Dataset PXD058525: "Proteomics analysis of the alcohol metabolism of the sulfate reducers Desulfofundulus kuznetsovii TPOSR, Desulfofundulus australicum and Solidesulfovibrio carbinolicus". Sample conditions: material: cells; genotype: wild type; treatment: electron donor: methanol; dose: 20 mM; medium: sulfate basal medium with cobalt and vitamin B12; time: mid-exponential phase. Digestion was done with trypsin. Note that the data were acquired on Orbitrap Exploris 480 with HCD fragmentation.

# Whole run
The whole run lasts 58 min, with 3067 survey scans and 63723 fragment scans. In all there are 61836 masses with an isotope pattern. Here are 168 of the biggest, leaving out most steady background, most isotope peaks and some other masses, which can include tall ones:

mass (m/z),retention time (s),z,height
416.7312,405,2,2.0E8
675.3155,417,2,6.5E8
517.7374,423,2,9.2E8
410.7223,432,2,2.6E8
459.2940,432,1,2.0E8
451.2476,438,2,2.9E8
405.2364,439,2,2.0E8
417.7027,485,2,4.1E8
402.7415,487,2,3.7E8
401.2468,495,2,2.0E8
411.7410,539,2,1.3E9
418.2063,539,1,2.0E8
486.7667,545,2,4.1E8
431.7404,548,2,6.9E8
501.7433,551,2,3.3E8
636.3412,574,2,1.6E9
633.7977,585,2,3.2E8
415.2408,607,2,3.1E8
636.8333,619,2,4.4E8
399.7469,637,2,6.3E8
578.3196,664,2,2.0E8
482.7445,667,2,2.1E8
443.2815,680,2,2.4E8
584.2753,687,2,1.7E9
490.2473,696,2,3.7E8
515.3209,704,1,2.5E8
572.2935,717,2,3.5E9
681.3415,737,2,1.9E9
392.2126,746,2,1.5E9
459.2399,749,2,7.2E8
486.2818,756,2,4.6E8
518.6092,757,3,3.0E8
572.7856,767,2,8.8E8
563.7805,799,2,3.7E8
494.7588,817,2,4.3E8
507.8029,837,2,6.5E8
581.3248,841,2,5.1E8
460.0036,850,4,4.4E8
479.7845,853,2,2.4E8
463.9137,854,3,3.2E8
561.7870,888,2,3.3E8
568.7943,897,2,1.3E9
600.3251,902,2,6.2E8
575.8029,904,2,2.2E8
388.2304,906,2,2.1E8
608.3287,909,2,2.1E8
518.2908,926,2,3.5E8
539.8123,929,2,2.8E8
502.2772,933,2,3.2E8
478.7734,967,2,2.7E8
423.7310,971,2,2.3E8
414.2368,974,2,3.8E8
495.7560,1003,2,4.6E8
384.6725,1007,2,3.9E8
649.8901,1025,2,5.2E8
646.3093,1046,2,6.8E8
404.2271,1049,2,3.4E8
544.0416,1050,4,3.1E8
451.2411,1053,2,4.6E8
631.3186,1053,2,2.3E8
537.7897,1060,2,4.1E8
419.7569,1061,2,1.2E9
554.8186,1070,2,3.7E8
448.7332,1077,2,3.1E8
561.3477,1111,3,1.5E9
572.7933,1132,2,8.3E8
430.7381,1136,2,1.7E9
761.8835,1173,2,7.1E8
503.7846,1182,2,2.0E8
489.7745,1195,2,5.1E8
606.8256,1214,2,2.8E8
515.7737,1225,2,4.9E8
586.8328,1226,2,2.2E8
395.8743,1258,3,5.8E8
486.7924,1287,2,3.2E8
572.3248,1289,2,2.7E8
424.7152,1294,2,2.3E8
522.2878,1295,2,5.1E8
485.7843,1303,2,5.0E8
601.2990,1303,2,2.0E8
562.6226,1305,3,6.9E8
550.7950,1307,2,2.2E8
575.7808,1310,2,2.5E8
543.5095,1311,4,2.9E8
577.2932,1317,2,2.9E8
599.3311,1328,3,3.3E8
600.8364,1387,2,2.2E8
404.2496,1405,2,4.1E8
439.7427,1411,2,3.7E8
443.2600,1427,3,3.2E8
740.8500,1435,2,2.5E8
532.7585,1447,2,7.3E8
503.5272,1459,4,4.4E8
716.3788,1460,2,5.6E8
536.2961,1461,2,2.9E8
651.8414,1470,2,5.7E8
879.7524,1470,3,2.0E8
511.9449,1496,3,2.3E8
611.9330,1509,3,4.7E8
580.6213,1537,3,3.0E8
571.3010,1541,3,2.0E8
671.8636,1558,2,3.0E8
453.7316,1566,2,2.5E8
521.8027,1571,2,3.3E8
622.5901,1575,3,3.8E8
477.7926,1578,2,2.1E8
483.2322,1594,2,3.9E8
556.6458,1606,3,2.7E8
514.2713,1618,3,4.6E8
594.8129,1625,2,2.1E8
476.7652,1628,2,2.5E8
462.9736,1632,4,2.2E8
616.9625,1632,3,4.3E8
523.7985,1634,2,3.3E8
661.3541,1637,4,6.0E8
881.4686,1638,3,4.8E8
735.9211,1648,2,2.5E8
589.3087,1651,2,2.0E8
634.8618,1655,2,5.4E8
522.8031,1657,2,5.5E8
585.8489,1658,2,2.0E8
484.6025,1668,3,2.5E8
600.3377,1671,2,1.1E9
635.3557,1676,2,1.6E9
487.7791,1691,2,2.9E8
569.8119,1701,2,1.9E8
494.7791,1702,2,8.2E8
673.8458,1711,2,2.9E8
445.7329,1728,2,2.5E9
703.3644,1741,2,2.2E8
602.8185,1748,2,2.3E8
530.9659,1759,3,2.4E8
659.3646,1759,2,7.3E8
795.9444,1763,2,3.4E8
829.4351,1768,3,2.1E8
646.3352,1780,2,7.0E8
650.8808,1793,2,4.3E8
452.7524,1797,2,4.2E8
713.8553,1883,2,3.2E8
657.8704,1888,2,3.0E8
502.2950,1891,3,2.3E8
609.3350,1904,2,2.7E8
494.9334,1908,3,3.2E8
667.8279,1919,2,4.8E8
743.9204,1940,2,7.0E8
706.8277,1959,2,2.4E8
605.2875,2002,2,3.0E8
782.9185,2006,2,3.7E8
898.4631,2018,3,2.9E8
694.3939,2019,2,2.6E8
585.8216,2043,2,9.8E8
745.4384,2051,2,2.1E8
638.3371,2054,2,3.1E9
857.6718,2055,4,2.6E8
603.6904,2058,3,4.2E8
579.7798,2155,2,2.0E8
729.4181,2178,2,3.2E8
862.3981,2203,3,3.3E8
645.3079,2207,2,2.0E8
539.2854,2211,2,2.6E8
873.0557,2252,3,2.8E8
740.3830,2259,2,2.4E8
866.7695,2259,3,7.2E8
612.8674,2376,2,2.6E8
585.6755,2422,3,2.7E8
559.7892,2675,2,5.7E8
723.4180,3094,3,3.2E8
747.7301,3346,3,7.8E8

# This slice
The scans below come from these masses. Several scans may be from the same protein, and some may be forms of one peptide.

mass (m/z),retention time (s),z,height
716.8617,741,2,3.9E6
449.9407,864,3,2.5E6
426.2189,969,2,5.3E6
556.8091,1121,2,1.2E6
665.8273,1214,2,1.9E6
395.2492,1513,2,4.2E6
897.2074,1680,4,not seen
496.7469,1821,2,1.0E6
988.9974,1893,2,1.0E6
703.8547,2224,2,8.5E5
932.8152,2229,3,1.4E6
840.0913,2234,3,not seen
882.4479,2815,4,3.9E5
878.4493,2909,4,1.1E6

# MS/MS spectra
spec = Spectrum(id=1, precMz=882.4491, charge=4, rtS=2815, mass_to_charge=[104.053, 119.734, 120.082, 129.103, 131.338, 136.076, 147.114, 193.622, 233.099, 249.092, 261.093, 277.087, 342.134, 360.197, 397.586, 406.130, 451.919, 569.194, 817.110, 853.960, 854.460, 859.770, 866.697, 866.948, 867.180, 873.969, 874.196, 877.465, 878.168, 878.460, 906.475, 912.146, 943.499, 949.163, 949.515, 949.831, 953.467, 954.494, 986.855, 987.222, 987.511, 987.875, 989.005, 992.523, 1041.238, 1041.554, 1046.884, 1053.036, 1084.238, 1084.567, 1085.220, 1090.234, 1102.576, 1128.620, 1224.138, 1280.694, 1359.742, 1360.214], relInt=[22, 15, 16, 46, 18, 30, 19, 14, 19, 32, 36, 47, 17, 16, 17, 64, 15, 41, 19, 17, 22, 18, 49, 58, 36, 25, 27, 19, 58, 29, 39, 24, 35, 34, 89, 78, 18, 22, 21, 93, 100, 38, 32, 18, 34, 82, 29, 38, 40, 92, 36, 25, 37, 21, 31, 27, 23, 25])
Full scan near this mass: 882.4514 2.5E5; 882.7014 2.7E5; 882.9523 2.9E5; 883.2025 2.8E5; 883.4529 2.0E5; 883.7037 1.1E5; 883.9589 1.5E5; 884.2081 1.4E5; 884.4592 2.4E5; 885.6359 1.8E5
Fragment assignments: 104.053 = imm. M | 129.103 = y1-H2O | 136.076 = imm. Y | 147.114 = y1 | 249.092 = a2 | 277.087 = b2 | 360.197 = y3-NH3 | 406.130 = b3 | 569.194 = b4 | 877.465 = y24+++ | 906.475 = y25+++ | 949.163 = y26+++ | 953.467 = y17++ | 986.855 = y27+++ | 989.005 = y18++ | 1053.036 = y19++ | 1084.238 = y29+++ | 1084.567 = y29+++ M+1 | 1102.576 = y20++
Proposed peptide: M(ox)EEYLQSALEIVKAQAGSRPMTEEEILSMVK - very likely
Protein: Transcriptional regulator (C3Y92_04725, A0A4P6HHI4, Solidesulfovibrio carbinolicus)

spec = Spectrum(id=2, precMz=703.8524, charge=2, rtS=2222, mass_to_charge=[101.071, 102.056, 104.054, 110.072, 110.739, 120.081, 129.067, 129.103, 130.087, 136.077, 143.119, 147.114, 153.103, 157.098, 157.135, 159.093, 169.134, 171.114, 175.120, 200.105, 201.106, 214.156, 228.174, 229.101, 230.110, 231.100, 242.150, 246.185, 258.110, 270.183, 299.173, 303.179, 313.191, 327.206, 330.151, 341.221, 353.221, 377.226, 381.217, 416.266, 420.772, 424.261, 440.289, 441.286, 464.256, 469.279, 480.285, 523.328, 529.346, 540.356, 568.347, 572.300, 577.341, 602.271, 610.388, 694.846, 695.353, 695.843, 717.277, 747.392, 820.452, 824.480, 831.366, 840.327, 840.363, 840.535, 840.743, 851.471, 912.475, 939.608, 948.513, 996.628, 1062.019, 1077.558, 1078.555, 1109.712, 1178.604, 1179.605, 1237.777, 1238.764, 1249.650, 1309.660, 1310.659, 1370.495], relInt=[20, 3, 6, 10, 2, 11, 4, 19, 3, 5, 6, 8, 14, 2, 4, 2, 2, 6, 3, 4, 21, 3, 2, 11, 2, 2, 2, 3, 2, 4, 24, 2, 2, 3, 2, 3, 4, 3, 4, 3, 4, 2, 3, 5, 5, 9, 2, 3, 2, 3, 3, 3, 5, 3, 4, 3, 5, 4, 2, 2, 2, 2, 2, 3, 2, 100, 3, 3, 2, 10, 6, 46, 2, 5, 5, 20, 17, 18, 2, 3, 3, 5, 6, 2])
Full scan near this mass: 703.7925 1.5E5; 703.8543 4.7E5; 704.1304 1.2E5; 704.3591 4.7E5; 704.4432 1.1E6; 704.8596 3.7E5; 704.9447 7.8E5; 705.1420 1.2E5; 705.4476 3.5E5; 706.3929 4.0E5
Fragment assignments: 102.056 = imm. E | 104.054 = imm. M | 129.103 = y1-H2O | 130.087 = y1-NH3 | 147.114 = y1 | 201.106 = a2 | 228.174 = y2-H2O | 229.101 = b2 | 246.185 = y2 | 330.151 = b3 | 377.226 = y3 | 464.256 = y4 | 577.341 = y5 | 694.846 = parent-H2O++ | 717.277 = b6 | 948.513 = y8 | 1077.558 = y9 | 1078.555 = y9 M+1 | 1178.604 = y10 | 1179.605 = y10 M+1 | 1309.660 = y11 | 1310.659 = y11 M+1
Proposed peptide: PMTEEEILSMVK - near certain
Protein: Transcriptional regulator (C3Y92_04725, A0A4P6HHI4, Solidesulfovibrio carbinolicus)

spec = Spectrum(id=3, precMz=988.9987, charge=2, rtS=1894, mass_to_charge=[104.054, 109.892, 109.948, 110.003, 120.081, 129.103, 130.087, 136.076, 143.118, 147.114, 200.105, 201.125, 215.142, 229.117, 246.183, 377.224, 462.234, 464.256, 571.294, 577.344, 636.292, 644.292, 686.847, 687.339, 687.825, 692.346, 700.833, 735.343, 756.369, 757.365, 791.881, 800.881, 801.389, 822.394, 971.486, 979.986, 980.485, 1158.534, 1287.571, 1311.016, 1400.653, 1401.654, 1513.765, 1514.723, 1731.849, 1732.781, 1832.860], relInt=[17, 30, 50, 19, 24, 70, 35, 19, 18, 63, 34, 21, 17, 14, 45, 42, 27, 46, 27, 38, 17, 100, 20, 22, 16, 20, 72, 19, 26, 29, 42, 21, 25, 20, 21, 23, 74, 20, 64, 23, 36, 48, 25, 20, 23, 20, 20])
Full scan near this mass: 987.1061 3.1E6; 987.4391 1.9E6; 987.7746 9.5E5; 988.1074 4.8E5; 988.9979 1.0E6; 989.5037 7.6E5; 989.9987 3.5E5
Relative to scan 2, the neutral mass is about 570.29 Da heavier. Shared peaks include scan 2's y1, y2, y3, y4 and y5. Shifted by that mass: scan 2's b6 to 1287.571 (b12 here).
Fragment assignments: 104.054 = imm. M | 129.103 = y1-H2O | 130.087 = y1-NH3 | 147.114 = y1 | 200.105 = b2 | 201.125 = int. LS | 246.183 = y2 | 377.224 = y3 | 464.256 = y4 | 571.294 = b6 | 577.344 = y5 | 644.292 = b12++ | 700.833 = b13++ | 757.365 = b14++ | 791.881 = b15-H2O++ | 800.881 = b15++ | 801.389 = b15++ M+1 | 979.986 = parent-H2O++ | 980.485 = parent-NH3++ | 1158.534 = b11 | 1287.571 = b12 | 1400.653 = b13 | 1401.654 = b13 M+1 | 1513.765 = b14 | 1731.849 = b16
Proposed peptide: AQAGSRPMTEEEILSMVK - near certain
Protein: Transcriptional regulator (C3Y92_04725, A0A4P6HHI4, Solidesulfovibrio carbinolicus)

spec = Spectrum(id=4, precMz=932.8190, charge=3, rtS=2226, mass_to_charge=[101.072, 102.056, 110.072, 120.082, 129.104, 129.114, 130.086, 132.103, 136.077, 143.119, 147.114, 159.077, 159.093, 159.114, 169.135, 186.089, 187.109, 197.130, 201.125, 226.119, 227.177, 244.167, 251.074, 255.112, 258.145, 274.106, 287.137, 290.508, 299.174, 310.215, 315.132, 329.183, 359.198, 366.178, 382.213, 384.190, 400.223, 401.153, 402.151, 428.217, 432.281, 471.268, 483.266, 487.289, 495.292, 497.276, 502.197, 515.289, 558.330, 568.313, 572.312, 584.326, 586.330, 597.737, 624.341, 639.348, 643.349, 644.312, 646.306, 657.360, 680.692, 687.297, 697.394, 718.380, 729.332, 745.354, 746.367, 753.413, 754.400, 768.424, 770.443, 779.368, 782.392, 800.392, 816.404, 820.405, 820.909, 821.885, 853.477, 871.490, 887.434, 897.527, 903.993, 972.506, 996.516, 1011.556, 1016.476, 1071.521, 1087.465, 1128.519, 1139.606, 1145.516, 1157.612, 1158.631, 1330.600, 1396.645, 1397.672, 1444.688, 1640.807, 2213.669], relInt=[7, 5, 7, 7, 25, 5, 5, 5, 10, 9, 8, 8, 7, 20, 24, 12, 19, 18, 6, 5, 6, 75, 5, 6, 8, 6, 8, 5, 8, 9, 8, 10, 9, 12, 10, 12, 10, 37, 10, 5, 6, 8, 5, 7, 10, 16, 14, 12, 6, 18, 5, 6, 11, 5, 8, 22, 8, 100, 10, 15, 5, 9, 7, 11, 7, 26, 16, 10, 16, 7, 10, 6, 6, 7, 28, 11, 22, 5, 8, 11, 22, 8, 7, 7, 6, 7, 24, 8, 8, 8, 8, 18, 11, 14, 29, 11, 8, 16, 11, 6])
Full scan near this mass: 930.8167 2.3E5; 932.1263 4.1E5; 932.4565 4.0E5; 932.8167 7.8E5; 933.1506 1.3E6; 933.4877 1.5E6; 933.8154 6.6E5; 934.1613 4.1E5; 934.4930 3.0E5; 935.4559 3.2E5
Fragment assignments: 101.072 = imm. Q | 102.056 = imm. E | 129.104 = y1-H2O | 130.086 = y1-NH3 | 147.114 = y1 | 159.077 = int. AS | 159.114 = a2 | 169.135 = int. PV-CO | 186.089 = int. GQ | 187.109 = b2 | 197.130 = int. PV | 226.119 = int. QP | 244.167 = y2 | 258.145 = b3 | 287.137 = int. TGQ | 299.174 = int. LGQ | 310.215 = int. PVL | 315.132 = int. GQE | 329.183 = int. ASGI | 359.198 = y3 | 382.213 = int. GQPV | 384.190 = b5-H2O | 401.153 = int. PGMD | 428.217 = int. LGQE | 487.289 = a6 | 495.292 = int. PVLGQ | 497.276 = b6-H2O | 515.289 = b6 | 558.330 = a7 | 568.313 = b7-H2O | 586.330 = b7 | 624.341 = int. PVLGQE | 639.348 = b8-H2O | 644.312 = y6 | 657.360 = b8 | 745.354 = y7 | 770.443 = b9 | 816.404 = y8 | 820.405 = y16++ | 853.477 = b10-H2O | 871.490 = b10 | 887.434 = y9 | 1011.556 = b12-H2O | 1016.476 = y10 | 1139.606 = b13-H2O | 1145.516 = y11 | 1157.612 = b13 | 1330.600 = y13
Proposed peptide: SVASGIAALTTGQPVLGQEEAATPGMDPK - near certain
Protein: Transcriptional regulator (C3Y92_04725, A0A4P6HHI4, Solidesulfovibrio carbinolicus)

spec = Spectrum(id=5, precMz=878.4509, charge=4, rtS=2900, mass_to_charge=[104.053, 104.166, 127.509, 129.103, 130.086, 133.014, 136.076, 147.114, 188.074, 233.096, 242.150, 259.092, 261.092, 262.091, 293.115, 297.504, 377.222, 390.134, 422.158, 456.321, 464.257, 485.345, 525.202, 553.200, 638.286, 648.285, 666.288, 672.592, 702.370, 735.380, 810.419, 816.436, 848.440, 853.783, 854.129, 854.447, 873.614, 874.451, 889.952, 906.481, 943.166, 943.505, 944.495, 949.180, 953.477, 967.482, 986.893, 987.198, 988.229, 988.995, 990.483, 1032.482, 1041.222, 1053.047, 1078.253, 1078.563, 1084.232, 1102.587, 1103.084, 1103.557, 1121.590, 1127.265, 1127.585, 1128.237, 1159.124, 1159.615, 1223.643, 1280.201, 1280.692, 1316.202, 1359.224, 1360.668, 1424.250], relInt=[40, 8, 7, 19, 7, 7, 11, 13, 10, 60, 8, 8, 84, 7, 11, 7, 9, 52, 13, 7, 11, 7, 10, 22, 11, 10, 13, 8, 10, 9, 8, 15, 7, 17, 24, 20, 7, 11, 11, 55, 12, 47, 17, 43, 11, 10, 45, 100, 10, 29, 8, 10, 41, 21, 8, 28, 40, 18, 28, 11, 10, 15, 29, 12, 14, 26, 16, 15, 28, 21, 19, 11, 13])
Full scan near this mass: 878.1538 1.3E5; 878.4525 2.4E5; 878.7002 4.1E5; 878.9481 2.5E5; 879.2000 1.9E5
Compared with scan 1, this peptide measures about 15.99 Da lighter. The peaks in common include that scan's y1, y17++, y18++, y20++, y25+++, y26+++ and y29+++. Moved by the same mass: that scan's b2 to 261.092, b3 to 390.134, b4 to 553.200.
Fragment assignments: 104.053 = imm. M | 129.103 = y1-H2O | 130.086 = y1-NH3 | 136.076 = imm. Y | 147.114 = y1 | 233.096 = a2 | 242.150 = int. LQ | 259.092 = int. EE | 261.092 = b2 | 293.115 = int. EY | 377.222 = y3 | 390.134 = b3 | 422.158 = int. EEY | 464.257 = y4 | 525.202 = a4 | 553.200 = b4 | 638.286 = a5 | 648.285 = b5-H2O | 666.288 = b5 | 702.370 = b19+++ | 735.380 = y20+++ | 853.783 = y23+++ | 906.481 = y25+++ | 949.180 = y26+++ | 953.477 = y17++ | 988.995 = y18++ | 1041.222 = y28+++ | 1053.047 = b19++ | 1084.232 = y29+++ | 1102.587 = y20++ | 1103.084 = y20++ M+1 | 1127.265 = y30+++ | 1159.124 = y21++ | 1223.643 = y22++ | 1280.201 = y23++ | 1280.692 = y23++ M+1 | 1359.224 = y25++
Proposed peptide: MEEYLQSALEIVKAQAGSRPMTEEEILSMVK - near certain
Protein: Transcriptional regulator (C3Y92_04725, A0A4P6HHI4, Solidesulfovibrio carbinolicus)

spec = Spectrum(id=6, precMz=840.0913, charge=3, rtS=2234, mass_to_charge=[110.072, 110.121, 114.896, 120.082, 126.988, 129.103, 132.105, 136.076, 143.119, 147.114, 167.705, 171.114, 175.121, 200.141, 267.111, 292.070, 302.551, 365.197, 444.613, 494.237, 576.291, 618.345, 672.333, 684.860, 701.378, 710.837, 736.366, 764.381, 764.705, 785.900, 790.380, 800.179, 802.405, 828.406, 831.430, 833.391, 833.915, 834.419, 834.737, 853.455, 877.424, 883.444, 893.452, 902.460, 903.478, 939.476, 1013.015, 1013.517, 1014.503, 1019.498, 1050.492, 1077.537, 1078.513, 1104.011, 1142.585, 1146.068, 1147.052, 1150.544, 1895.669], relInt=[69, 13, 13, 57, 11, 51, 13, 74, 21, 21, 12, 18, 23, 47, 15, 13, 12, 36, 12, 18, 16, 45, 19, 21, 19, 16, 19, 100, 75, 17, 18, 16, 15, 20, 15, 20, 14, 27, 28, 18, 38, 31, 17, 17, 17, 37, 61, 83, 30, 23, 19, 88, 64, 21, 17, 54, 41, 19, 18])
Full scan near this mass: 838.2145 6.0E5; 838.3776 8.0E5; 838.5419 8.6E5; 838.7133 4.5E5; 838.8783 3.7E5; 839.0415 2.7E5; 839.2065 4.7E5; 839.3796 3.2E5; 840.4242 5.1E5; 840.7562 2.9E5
Fragment assignments: 110.072 = imm. H | 120.082 = imm. F | 175.121 = y1 | 200.141 = a2 | 267.111 = int. HE | 365.197 = b3 | 494.237 = b4 | 618.345 = y6 | 684.860 = b11++ | 736.366 = b6-H2O | 764.381 = y21+++ | 785.900 = b13++ | 790.380 = y8 | 833.391 = y16++ | 834.419 = parent-NH3+++ | 853.455 = b7 | 877.424 = y9 | 893.452 = b16++ | 939.476 = y18++ | 1013.015 = y19++ | 1013.517 = y19++ M+1 | 1019.498 = y11 | 1050.492 = b20++ | 1077.537 = y20++ | 1146.068 = y21++ | 1150.544 = y12
Proposed peptide: NIHEFIVRFPDMAASGDAGAMLR - near certain
Protein: SnoaL-like domain-containing protein (C3Y92_01525, A0A4P6HJK9, Solidesulfovibrio carbinolicus)

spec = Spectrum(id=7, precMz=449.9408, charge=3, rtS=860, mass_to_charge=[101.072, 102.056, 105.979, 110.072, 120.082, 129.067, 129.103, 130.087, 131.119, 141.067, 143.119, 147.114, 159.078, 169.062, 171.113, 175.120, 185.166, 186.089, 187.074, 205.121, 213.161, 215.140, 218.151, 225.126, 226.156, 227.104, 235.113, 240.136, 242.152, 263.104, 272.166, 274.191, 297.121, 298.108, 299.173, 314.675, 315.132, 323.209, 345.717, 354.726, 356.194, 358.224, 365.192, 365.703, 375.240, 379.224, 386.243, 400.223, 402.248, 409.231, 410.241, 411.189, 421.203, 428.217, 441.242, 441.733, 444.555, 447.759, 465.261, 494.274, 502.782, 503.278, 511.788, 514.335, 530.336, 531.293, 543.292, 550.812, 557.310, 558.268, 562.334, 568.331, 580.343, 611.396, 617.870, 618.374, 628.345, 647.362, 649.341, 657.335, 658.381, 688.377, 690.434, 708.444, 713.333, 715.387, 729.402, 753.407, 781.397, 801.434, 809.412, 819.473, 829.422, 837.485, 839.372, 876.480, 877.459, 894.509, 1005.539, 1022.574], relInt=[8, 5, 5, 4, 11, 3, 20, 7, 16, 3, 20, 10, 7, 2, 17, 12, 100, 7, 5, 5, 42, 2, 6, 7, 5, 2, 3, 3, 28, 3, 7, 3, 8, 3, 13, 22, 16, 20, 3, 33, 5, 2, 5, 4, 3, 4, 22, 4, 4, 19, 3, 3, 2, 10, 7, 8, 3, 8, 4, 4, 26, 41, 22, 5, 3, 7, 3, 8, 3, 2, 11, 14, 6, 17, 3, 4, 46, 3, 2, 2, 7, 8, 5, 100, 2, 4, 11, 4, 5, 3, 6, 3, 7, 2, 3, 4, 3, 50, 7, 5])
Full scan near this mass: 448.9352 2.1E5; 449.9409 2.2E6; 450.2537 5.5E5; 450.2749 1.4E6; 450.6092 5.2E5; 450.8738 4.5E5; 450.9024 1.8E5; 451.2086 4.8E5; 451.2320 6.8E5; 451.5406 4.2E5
Fragment assignments: 101.072 = imm. Q | 102.056 = imm. E | 129.103 = y1-H2O | 130.087 = y1-NH3 | 147.114 = y1 | 159.078 = int. GE-CO | 169.062 = int. GE-H2O | 185.166 = a2 | 186.089 = int. QG | 187.074 = int. GE | 213.161 = b2 | 218.151 = y2 | 226.156 = int. PK | 227.104 = int. EP | 240.136 = int. PAA | 242.152 = int. IQ | 297.121 = int. QGE-H2O | 299.173 = int. IQG | 315.132 = int. QGE | 323.209 = int. PPK | 354.726 = y7++ | 379.224 = y11+++ | 386.243 = y4 | 410.241 = y8-H2O++ | 428.217 = int. IQGE | 447.759 = y9++ | 502.782 = y10-H2O++ | 503.278 = y10-NH3++ | 511.788 = y10++ | 514.335 = y5 | 562.334 = int. PPKPAA | 568.331 = y11++ | 611.396 = y6 | 617.870 = y12++ | 618.374 = y12++ M+1 | 708.444 = y7 | 819.473 = y8-H2O | 837.485 = y8 | 894.509 = y9 | 1005.539 = y10-NH3 | 1022.574 = y10
Proposed peptide: IVIQGEPPKPAAK - near certain
Protein: SnoaL-like domain-containing protein (C3Y92_01525, A0A4P6HJK9, Solidesulfovibrio carbinolicus)

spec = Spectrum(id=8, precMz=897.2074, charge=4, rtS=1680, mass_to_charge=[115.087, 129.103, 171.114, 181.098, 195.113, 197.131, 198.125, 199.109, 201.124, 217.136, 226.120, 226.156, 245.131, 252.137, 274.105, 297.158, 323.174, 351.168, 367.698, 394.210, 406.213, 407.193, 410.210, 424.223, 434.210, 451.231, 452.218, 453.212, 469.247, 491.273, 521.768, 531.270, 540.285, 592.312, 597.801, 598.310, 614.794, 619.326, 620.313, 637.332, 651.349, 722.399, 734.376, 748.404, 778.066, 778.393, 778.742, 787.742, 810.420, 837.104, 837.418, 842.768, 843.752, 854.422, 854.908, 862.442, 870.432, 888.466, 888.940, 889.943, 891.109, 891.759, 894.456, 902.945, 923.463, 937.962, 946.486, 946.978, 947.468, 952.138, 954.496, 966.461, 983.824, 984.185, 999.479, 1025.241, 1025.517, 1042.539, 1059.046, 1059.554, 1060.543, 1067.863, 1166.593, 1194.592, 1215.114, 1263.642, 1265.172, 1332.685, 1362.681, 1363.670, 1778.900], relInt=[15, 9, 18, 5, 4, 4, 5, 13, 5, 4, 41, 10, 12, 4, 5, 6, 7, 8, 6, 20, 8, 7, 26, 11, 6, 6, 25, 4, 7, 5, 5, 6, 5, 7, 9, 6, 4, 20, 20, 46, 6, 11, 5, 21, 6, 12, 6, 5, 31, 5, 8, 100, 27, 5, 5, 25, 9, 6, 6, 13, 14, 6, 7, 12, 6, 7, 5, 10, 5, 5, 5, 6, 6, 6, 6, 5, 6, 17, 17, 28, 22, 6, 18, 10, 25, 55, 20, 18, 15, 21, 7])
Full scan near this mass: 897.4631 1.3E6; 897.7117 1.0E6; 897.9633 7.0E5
Fragment assignments: 171.114 = int. TP-CO | 181.098 = int. TP-H2O | 195.113 = int. PP | 198.125 = a2 | 199.109 = int. TP | 217.136 = int. PF-CO | 226.120 = b2 | 226.156 = int. KP | 245.131 = int. PF | 297.158 = b3 | 323.174 = int. PQP | 351.168 = b4-NH3 | 394.210 = int. PAPQ | 410.210 = y3 | 424.223 = int. PQPT | 451.231 = b5-H2O | 452.218 = b5-NH3 | 469.247 = b5 | 592.312 = int. PAPQPT | 619.326 = b7-H2O | 620.313 = b7-NH3 | 637.332 = b7 | 651.349 = int. PPAQEK | 722.399 = y6 | 734.376 = b8 | 778.066 = y21+++ | 778.393 = y21+++ M+1 | 810.420 = y22+++ | 837.418 = y7 | 842.768 = y23+++ | 862.442 = b9 | 889.943 = y16++ | 966.461 = y8 | 983.824 = y27+++ | 1042.539 = b11-H2O | 1059.554 = b31+++ | 1060.543 = b11 | 1166.593 = y21++ | 1215.114 = y22++ | 1263.642 = y23++ | 1332.685 = y12 | 1362.681 = y25++ | 1778.900 = y16
Proposed peptide: QPAATPAPQPTPPPAQEKPPHDGPLVEDSPKPFF - very likely
Protein: SnoaL-like domain-containing protein (C3Y92_01525, A0A4P6HJK9, Solidesulfovibrio carbinolicus)

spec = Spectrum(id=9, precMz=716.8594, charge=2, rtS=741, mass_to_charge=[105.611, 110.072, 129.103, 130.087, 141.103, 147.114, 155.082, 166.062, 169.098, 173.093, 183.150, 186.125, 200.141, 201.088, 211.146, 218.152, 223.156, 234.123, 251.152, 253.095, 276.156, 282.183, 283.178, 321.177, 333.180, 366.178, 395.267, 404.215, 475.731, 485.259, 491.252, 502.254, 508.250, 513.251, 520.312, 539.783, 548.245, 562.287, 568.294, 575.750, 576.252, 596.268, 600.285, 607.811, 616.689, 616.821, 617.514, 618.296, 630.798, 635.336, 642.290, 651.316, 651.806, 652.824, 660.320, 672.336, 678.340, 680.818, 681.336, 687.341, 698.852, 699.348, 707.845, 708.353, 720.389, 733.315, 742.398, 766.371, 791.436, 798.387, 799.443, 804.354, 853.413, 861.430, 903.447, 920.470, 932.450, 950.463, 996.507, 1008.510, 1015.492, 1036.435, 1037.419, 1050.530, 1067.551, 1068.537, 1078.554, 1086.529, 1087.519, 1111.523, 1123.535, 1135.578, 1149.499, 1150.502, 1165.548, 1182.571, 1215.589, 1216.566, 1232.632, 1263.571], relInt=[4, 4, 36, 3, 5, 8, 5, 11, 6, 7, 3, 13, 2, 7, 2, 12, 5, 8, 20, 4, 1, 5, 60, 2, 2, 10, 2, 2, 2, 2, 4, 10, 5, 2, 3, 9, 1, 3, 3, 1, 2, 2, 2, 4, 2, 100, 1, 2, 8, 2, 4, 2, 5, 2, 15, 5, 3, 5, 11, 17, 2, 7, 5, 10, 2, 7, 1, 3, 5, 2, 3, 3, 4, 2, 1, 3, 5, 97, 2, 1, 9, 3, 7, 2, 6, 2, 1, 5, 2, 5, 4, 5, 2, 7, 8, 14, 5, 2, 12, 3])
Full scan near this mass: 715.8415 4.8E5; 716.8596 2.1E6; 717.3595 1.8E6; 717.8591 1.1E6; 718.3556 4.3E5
Fragment assignments: 129.103 = y1-H2O | 130.087 = y1-NH3 | 147.114 = y1 | 155.082 = int. PG | 173.093 = a2 | 186.125 = int. GK | 200.141 = y2-H2O | 201.088 = b2 | 218.152 = y2 | 283.178 = int. PGK | 333.180 = y3 | 404.215 = y4 | 475.731 = y10++ | 491.252 = y5 | 539.783 = y11++ | 562.287 = y6 | 568.294 = y12++ | 607.811 = y13-H2O++ | 616.821 = y13++ | 672.336 = y14-H2O++ | 681.336 = y14++ | 707.845 = parent-H2O++ | 708.353 = parent-NH3++ | 766.371 = y8 | 853.413 = y9 | 932.450 = y10-H2O | 950.463 = y10 | 1078.554 = y11 | 1135.578 = y12 | 1215.589 = y13-NH3 | 1232.632 = y13
Proposed peptide: AEPGKPSGFASADAK - near certain
Protein: SnoaL-like domain-containing protein (C3Y92_01525, A0A4P6HJK9, Solidesulfovibrio carbinolicus)

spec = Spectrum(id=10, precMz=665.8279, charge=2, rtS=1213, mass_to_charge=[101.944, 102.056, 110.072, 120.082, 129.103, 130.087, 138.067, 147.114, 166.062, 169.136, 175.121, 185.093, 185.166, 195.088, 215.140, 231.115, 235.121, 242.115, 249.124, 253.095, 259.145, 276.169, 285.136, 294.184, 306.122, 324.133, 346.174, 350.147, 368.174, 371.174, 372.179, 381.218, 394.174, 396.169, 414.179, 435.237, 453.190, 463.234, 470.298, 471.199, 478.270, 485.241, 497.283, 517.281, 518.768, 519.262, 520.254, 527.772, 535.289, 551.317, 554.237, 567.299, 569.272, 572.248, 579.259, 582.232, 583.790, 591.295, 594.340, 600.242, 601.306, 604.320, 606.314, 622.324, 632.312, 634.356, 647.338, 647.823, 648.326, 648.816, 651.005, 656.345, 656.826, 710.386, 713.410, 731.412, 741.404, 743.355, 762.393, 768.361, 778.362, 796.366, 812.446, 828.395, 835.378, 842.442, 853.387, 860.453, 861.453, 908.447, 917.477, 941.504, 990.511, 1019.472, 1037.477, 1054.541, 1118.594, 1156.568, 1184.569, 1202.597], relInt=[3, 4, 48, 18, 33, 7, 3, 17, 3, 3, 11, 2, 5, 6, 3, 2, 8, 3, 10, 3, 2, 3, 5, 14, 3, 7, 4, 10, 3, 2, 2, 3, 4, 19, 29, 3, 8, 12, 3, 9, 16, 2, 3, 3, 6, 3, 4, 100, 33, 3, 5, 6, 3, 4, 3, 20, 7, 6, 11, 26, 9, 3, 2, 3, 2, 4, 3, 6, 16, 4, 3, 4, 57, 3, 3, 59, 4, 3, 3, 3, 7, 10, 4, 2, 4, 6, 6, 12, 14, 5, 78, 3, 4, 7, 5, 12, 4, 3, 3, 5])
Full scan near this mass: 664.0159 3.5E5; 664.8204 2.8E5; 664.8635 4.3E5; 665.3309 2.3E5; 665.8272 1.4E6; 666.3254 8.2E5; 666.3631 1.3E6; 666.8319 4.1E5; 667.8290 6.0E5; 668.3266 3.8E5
Fragment assignments: 102.056 = a1 | 110.072 = imm. H | 120.082 = imm. F | 129.103 = y1-H2O | 130.087 = y1-NH3 | 147.114 = y1 | 185.093 = int. PS | 195.088 = int. HG | 242.115 = int. GPS | 249.124 = a2 | 285.136 = int. FH | 294.184 = y2 | 306.122 = int. HGE-H2O | 324.133 = int. HGE | 381.218 = y3 | 396.169 = b3-H2O | 414.179 = b3 | 453.190 = b4-H2O | 471.199 = b4 | 478.270 = y4 | 517.281 = y5-H2O | 518.768 = y10-H2O++ | 519.262 = y10-NH3++ | 527.772 = y10++ | 535.289 = y5 | 572.248 = a5 | 582.232 = b5-H2O | 600.242 = b5 | 601.306 = y11++ | 634.356 = y6 | 656.826 = parent-H2O++ | 713.410 = y7-H2O | 731.412 = y7 | 778.362 = b7-H2O | 796.366 = b7 | 835.378 = b8-H2O | 842.442 = y8-H2O | 853.387 = b8 | 860.453 = y8 | 917.477 = y9 | 1019.472 = b10-H2O | 1037.477 = b10 | 1054.541 = y10 | 1184.569 = y11-NH3
Proposed peptide: EFHGEPVGPSFK - near certain
Protein: SnoaL-like domain-containing protein (C3Y92_01525, A0A4P6HJK9, Solidesulfovibrio carbinolicus)

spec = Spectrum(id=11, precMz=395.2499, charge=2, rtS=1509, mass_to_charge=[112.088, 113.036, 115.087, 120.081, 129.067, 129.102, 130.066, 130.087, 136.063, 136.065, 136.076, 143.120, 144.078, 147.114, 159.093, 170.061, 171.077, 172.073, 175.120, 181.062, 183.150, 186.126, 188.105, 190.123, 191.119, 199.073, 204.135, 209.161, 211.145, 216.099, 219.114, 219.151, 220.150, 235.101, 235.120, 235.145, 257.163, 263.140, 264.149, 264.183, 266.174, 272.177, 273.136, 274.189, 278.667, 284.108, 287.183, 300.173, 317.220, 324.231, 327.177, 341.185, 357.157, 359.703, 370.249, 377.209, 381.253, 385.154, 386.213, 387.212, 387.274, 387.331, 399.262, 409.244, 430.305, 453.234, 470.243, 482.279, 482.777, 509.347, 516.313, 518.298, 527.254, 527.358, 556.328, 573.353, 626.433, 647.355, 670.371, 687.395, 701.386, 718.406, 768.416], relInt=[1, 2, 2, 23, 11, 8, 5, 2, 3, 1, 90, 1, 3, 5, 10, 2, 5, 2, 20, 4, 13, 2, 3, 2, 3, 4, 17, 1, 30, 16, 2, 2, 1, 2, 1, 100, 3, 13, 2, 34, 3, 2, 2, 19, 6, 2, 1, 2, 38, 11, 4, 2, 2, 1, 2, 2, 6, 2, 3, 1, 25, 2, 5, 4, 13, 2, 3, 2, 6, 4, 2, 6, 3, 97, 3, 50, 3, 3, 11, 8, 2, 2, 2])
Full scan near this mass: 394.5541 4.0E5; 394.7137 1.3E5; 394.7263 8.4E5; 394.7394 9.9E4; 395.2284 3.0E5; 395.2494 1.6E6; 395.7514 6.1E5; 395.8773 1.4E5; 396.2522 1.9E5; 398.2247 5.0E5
Fragment assignments: 129.102 = y1-H2O | 130.087 = y1-NH3 | 136.076 = imm. Y | 147.114 = y1 | 183.150 = int. PL-CO | 186.126 = y2-H2O | 204.135 = y2 | 211.145 = int. PL | 235.145 = a2 | 263.140 = b2 | 264.183 = y5++ | 317.220 = y3 | 324.231 = int. PLL | 381.253 = int. PLLG | 430.305 = y4 | 527.358 = y5 | 626.433 = y6
Proposed peptide: YVPLLGK - near certain
Protein: SnoaL-like domain-containing protein (C3Y92_01525, A0A4P6HJK9, Solidesulfovibrio carbinolicus)

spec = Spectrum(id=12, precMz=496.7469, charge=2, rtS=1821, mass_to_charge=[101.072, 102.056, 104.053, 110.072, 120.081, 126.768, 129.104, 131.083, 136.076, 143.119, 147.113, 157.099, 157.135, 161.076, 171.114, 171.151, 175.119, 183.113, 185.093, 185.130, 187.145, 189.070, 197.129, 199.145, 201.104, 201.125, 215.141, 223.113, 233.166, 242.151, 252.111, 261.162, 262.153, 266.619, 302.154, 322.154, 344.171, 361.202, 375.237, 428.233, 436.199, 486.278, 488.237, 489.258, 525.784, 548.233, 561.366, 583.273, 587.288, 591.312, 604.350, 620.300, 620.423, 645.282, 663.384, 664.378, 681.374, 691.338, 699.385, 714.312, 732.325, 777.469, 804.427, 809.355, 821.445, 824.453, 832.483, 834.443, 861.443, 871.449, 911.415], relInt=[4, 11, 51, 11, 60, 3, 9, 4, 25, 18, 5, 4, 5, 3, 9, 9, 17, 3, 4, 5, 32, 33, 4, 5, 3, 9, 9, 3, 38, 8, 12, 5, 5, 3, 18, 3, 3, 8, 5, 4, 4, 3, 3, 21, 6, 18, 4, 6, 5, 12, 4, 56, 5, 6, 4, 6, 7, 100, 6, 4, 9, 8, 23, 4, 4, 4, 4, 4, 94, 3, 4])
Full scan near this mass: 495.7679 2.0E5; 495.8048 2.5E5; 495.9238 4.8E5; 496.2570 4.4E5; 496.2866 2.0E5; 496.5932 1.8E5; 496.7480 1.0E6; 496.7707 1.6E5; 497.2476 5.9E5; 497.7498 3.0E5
Fragment assignments: 101.072 = imm. Q | 104.053 = imm. M | 143.119 = int. GL-CO | 157.135 = int. LA-CO | 161.076 = a2 | 171.114 = int. GL | 175.119 = y1 | 185.130 = int. LA | 189.070 = b2 | 242.151 = int. GLA | 302.154 = b3 | 344.171 = y2-NH3 | 361.202 = y2 | 488.237 = parent-NH3++ | 489.258 = y3 | 620.300 = y4 | 691.338 = y5 | 804.427 = y6 | 861.443 = y7
Proposed peptide: MGLAMQWR - near certain
Protein: SnoaL-like domain-containing protein (C3Y92_01525, A0A4P6HJK9, Solidesulfovibrio carbinolicus)

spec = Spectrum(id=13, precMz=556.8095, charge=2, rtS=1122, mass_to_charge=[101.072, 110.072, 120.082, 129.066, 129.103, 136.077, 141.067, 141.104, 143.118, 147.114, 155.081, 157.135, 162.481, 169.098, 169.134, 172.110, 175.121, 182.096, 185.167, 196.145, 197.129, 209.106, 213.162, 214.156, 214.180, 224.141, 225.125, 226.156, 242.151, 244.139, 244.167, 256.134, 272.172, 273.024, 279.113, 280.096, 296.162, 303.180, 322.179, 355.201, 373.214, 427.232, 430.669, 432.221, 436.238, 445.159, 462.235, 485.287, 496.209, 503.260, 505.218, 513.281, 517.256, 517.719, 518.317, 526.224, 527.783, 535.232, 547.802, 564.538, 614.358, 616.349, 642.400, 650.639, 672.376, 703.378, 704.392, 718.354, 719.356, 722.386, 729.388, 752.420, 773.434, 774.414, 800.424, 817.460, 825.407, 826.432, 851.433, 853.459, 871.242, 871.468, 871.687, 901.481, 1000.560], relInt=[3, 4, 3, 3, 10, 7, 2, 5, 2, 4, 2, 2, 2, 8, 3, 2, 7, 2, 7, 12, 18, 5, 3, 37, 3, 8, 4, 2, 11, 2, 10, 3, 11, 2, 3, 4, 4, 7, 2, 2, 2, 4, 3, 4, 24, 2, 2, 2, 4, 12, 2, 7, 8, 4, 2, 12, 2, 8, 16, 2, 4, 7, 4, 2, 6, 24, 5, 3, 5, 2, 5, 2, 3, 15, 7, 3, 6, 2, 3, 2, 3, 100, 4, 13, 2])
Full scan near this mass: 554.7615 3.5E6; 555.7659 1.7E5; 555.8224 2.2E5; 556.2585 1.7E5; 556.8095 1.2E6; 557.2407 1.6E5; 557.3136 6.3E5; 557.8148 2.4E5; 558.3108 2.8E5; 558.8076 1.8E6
Fragment assignments: 101.072 = a1 | 141.104 = int. PA-CO | 169.098 = int. PA | 175.121 = y1 | 214.156 = a2 | 224.141 = b2-H2O | 225.125 = b2-NH3 | 242.151 = b2 | 303.180 = y2 | 322.179 = b3-NH3 | 427.232 = y8-H2O++ | 432.221 = y3 | 436.238 = y8++ | 503.260 = y4 | 547.802 = parent-H2O++ | 616.349 = y5 | 703.378 = y6 | 774.414 = y7 | 853.459 = y8-H2O | 871.468 = y8
Proposed peptide: QLPASLAEQR - near certain
Protein: SnoaL-like domain-containing protein (C3Y92_01525, A0A4P6HJK9, Solidesulfovibrio carbinolicus)

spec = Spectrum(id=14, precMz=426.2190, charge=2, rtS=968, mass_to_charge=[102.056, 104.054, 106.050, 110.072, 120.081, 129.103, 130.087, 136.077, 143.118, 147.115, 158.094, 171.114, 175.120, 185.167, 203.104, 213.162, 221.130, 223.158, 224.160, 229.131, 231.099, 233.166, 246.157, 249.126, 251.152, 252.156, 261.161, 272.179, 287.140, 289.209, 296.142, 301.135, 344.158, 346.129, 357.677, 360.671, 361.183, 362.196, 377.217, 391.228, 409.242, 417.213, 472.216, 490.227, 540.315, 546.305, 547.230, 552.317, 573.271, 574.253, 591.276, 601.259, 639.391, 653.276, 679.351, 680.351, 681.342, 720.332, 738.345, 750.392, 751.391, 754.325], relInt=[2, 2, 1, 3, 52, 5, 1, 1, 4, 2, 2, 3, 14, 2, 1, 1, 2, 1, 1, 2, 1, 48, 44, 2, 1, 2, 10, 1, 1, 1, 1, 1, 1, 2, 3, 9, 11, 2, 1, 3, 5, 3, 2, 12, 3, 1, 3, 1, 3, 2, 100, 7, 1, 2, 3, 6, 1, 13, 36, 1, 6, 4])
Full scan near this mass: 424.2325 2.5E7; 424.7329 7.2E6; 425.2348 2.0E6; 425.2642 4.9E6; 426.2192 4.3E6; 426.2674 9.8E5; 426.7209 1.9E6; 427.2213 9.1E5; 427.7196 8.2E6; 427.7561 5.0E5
Fragment assignments: 102.056 = imm. E | 120.081 = imm. F | 158.094 = y1-NH3 | 175.120 = y1 | 203.104 = int. TE-CO | 221.130 = int. FT-CO | 229.131 = y2-NH3 | 231.099 = int. TE | 233.166 = a2 | 246.157 = y2 | 249.126 = int. FT | 261.161 = b2 | 287.140 = y5-H2O++ | 296.142 = y5++ | 344.158 = y3-NH3 | 346.129 = int. TED | 360.671 = y6-H2O++ | 361.183 = y3 | 417.213 = parent-H2O++ | 472.216 = y4-H2O | 490.227 = y4 | 573.271 = y5-H2O | 574.253 = y5-NH3 | 591.276 = y5 | 720.332 = y6-H2O | 738.345 = y6
Proposed peptide: LFTEDAR - near certain
Protein: SnoaL-like domain-containing protein (C3Y92_01525, A0A4P6HJK9, Solidesulfovibrio carbinolicus)

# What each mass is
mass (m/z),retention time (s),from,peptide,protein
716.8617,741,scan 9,AEPGKPSGFASADAK,SnoaL-like domain-containing protein (A0A4P6HJK9)
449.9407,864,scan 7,IVIQGEPPKPAAK,SnoaL-like domain-containing protein (A0A4P6HJK9)
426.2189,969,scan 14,LFTEDAR,SnoaL-like domain-containing protein (A0A4P6HJK9)
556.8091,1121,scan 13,QLPASLAEQR,SnoaL-like domain-containing protein (A0A4P6HJK9)
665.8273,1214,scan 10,EFHGEPVGPSFK,SnoaL-like domain-containing protein (A0A4P6HJK9)
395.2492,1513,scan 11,YVPLLGK,SnoaL-like domain-containing protein (A0A4P6HJK9)
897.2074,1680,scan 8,QPAATPAPQPTPPPAQEKPPHDGPLVEDSPKPFF,SnoaL-like domain-containing protein (A0A4P6HJK9)
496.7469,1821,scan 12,MGLAMQWR,SnoaL-like domain-containing protein (A0A4P6HJK9)
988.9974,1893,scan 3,AQAGSRPMTEEEILSMVK,Transcriptional regulator (A0A4P6HHI4)
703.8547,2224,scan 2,PMTEEEILSMVK,Transcriptional regulator (A0A4P6HHI4)
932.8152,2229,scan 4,SVASGIAALTTGQPVLGQEEAATPGMDPK,Transcriptional regulator (A0A4P6HHI4)
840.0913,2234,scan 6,NIHEFIVRFPDMAASGDAGAMLR,SnoaL-like domain-containing protein (A0A4P6HJK9)
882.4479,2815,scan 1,M(ox)EEYLQSALEIVKAQAGSRPMTEEEILSMVK,Transcriptional regulator (A0A4P6HHI4)
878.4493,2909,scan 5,MEEYLQSALEIVKAQAGSRPMTEEEILSMVK,Transcriptional regulator (A0A4P6HHI4)

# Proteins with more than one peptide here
- Scans 1, 2, 3, 4 and 5: 4 peptides of Transcriptional regulator (C3Y92_04725, A0A4P6HHI4, Solidesulfovibrio carbinolicus). These scans cover residues 1-60 of its 133 residues.
- Scans 6, 7, 8, 9, 10, 11, 12, 13 and 14: 9 peptides of SnoaL-like domain-containing protein (C3Y92_01525, A0A4P6HJK9, Solidesulfovibrio carbinolicus). These scans cover residues 41-92, 106-115, 117-124, 175-186 and 207-253 of its 253 residues.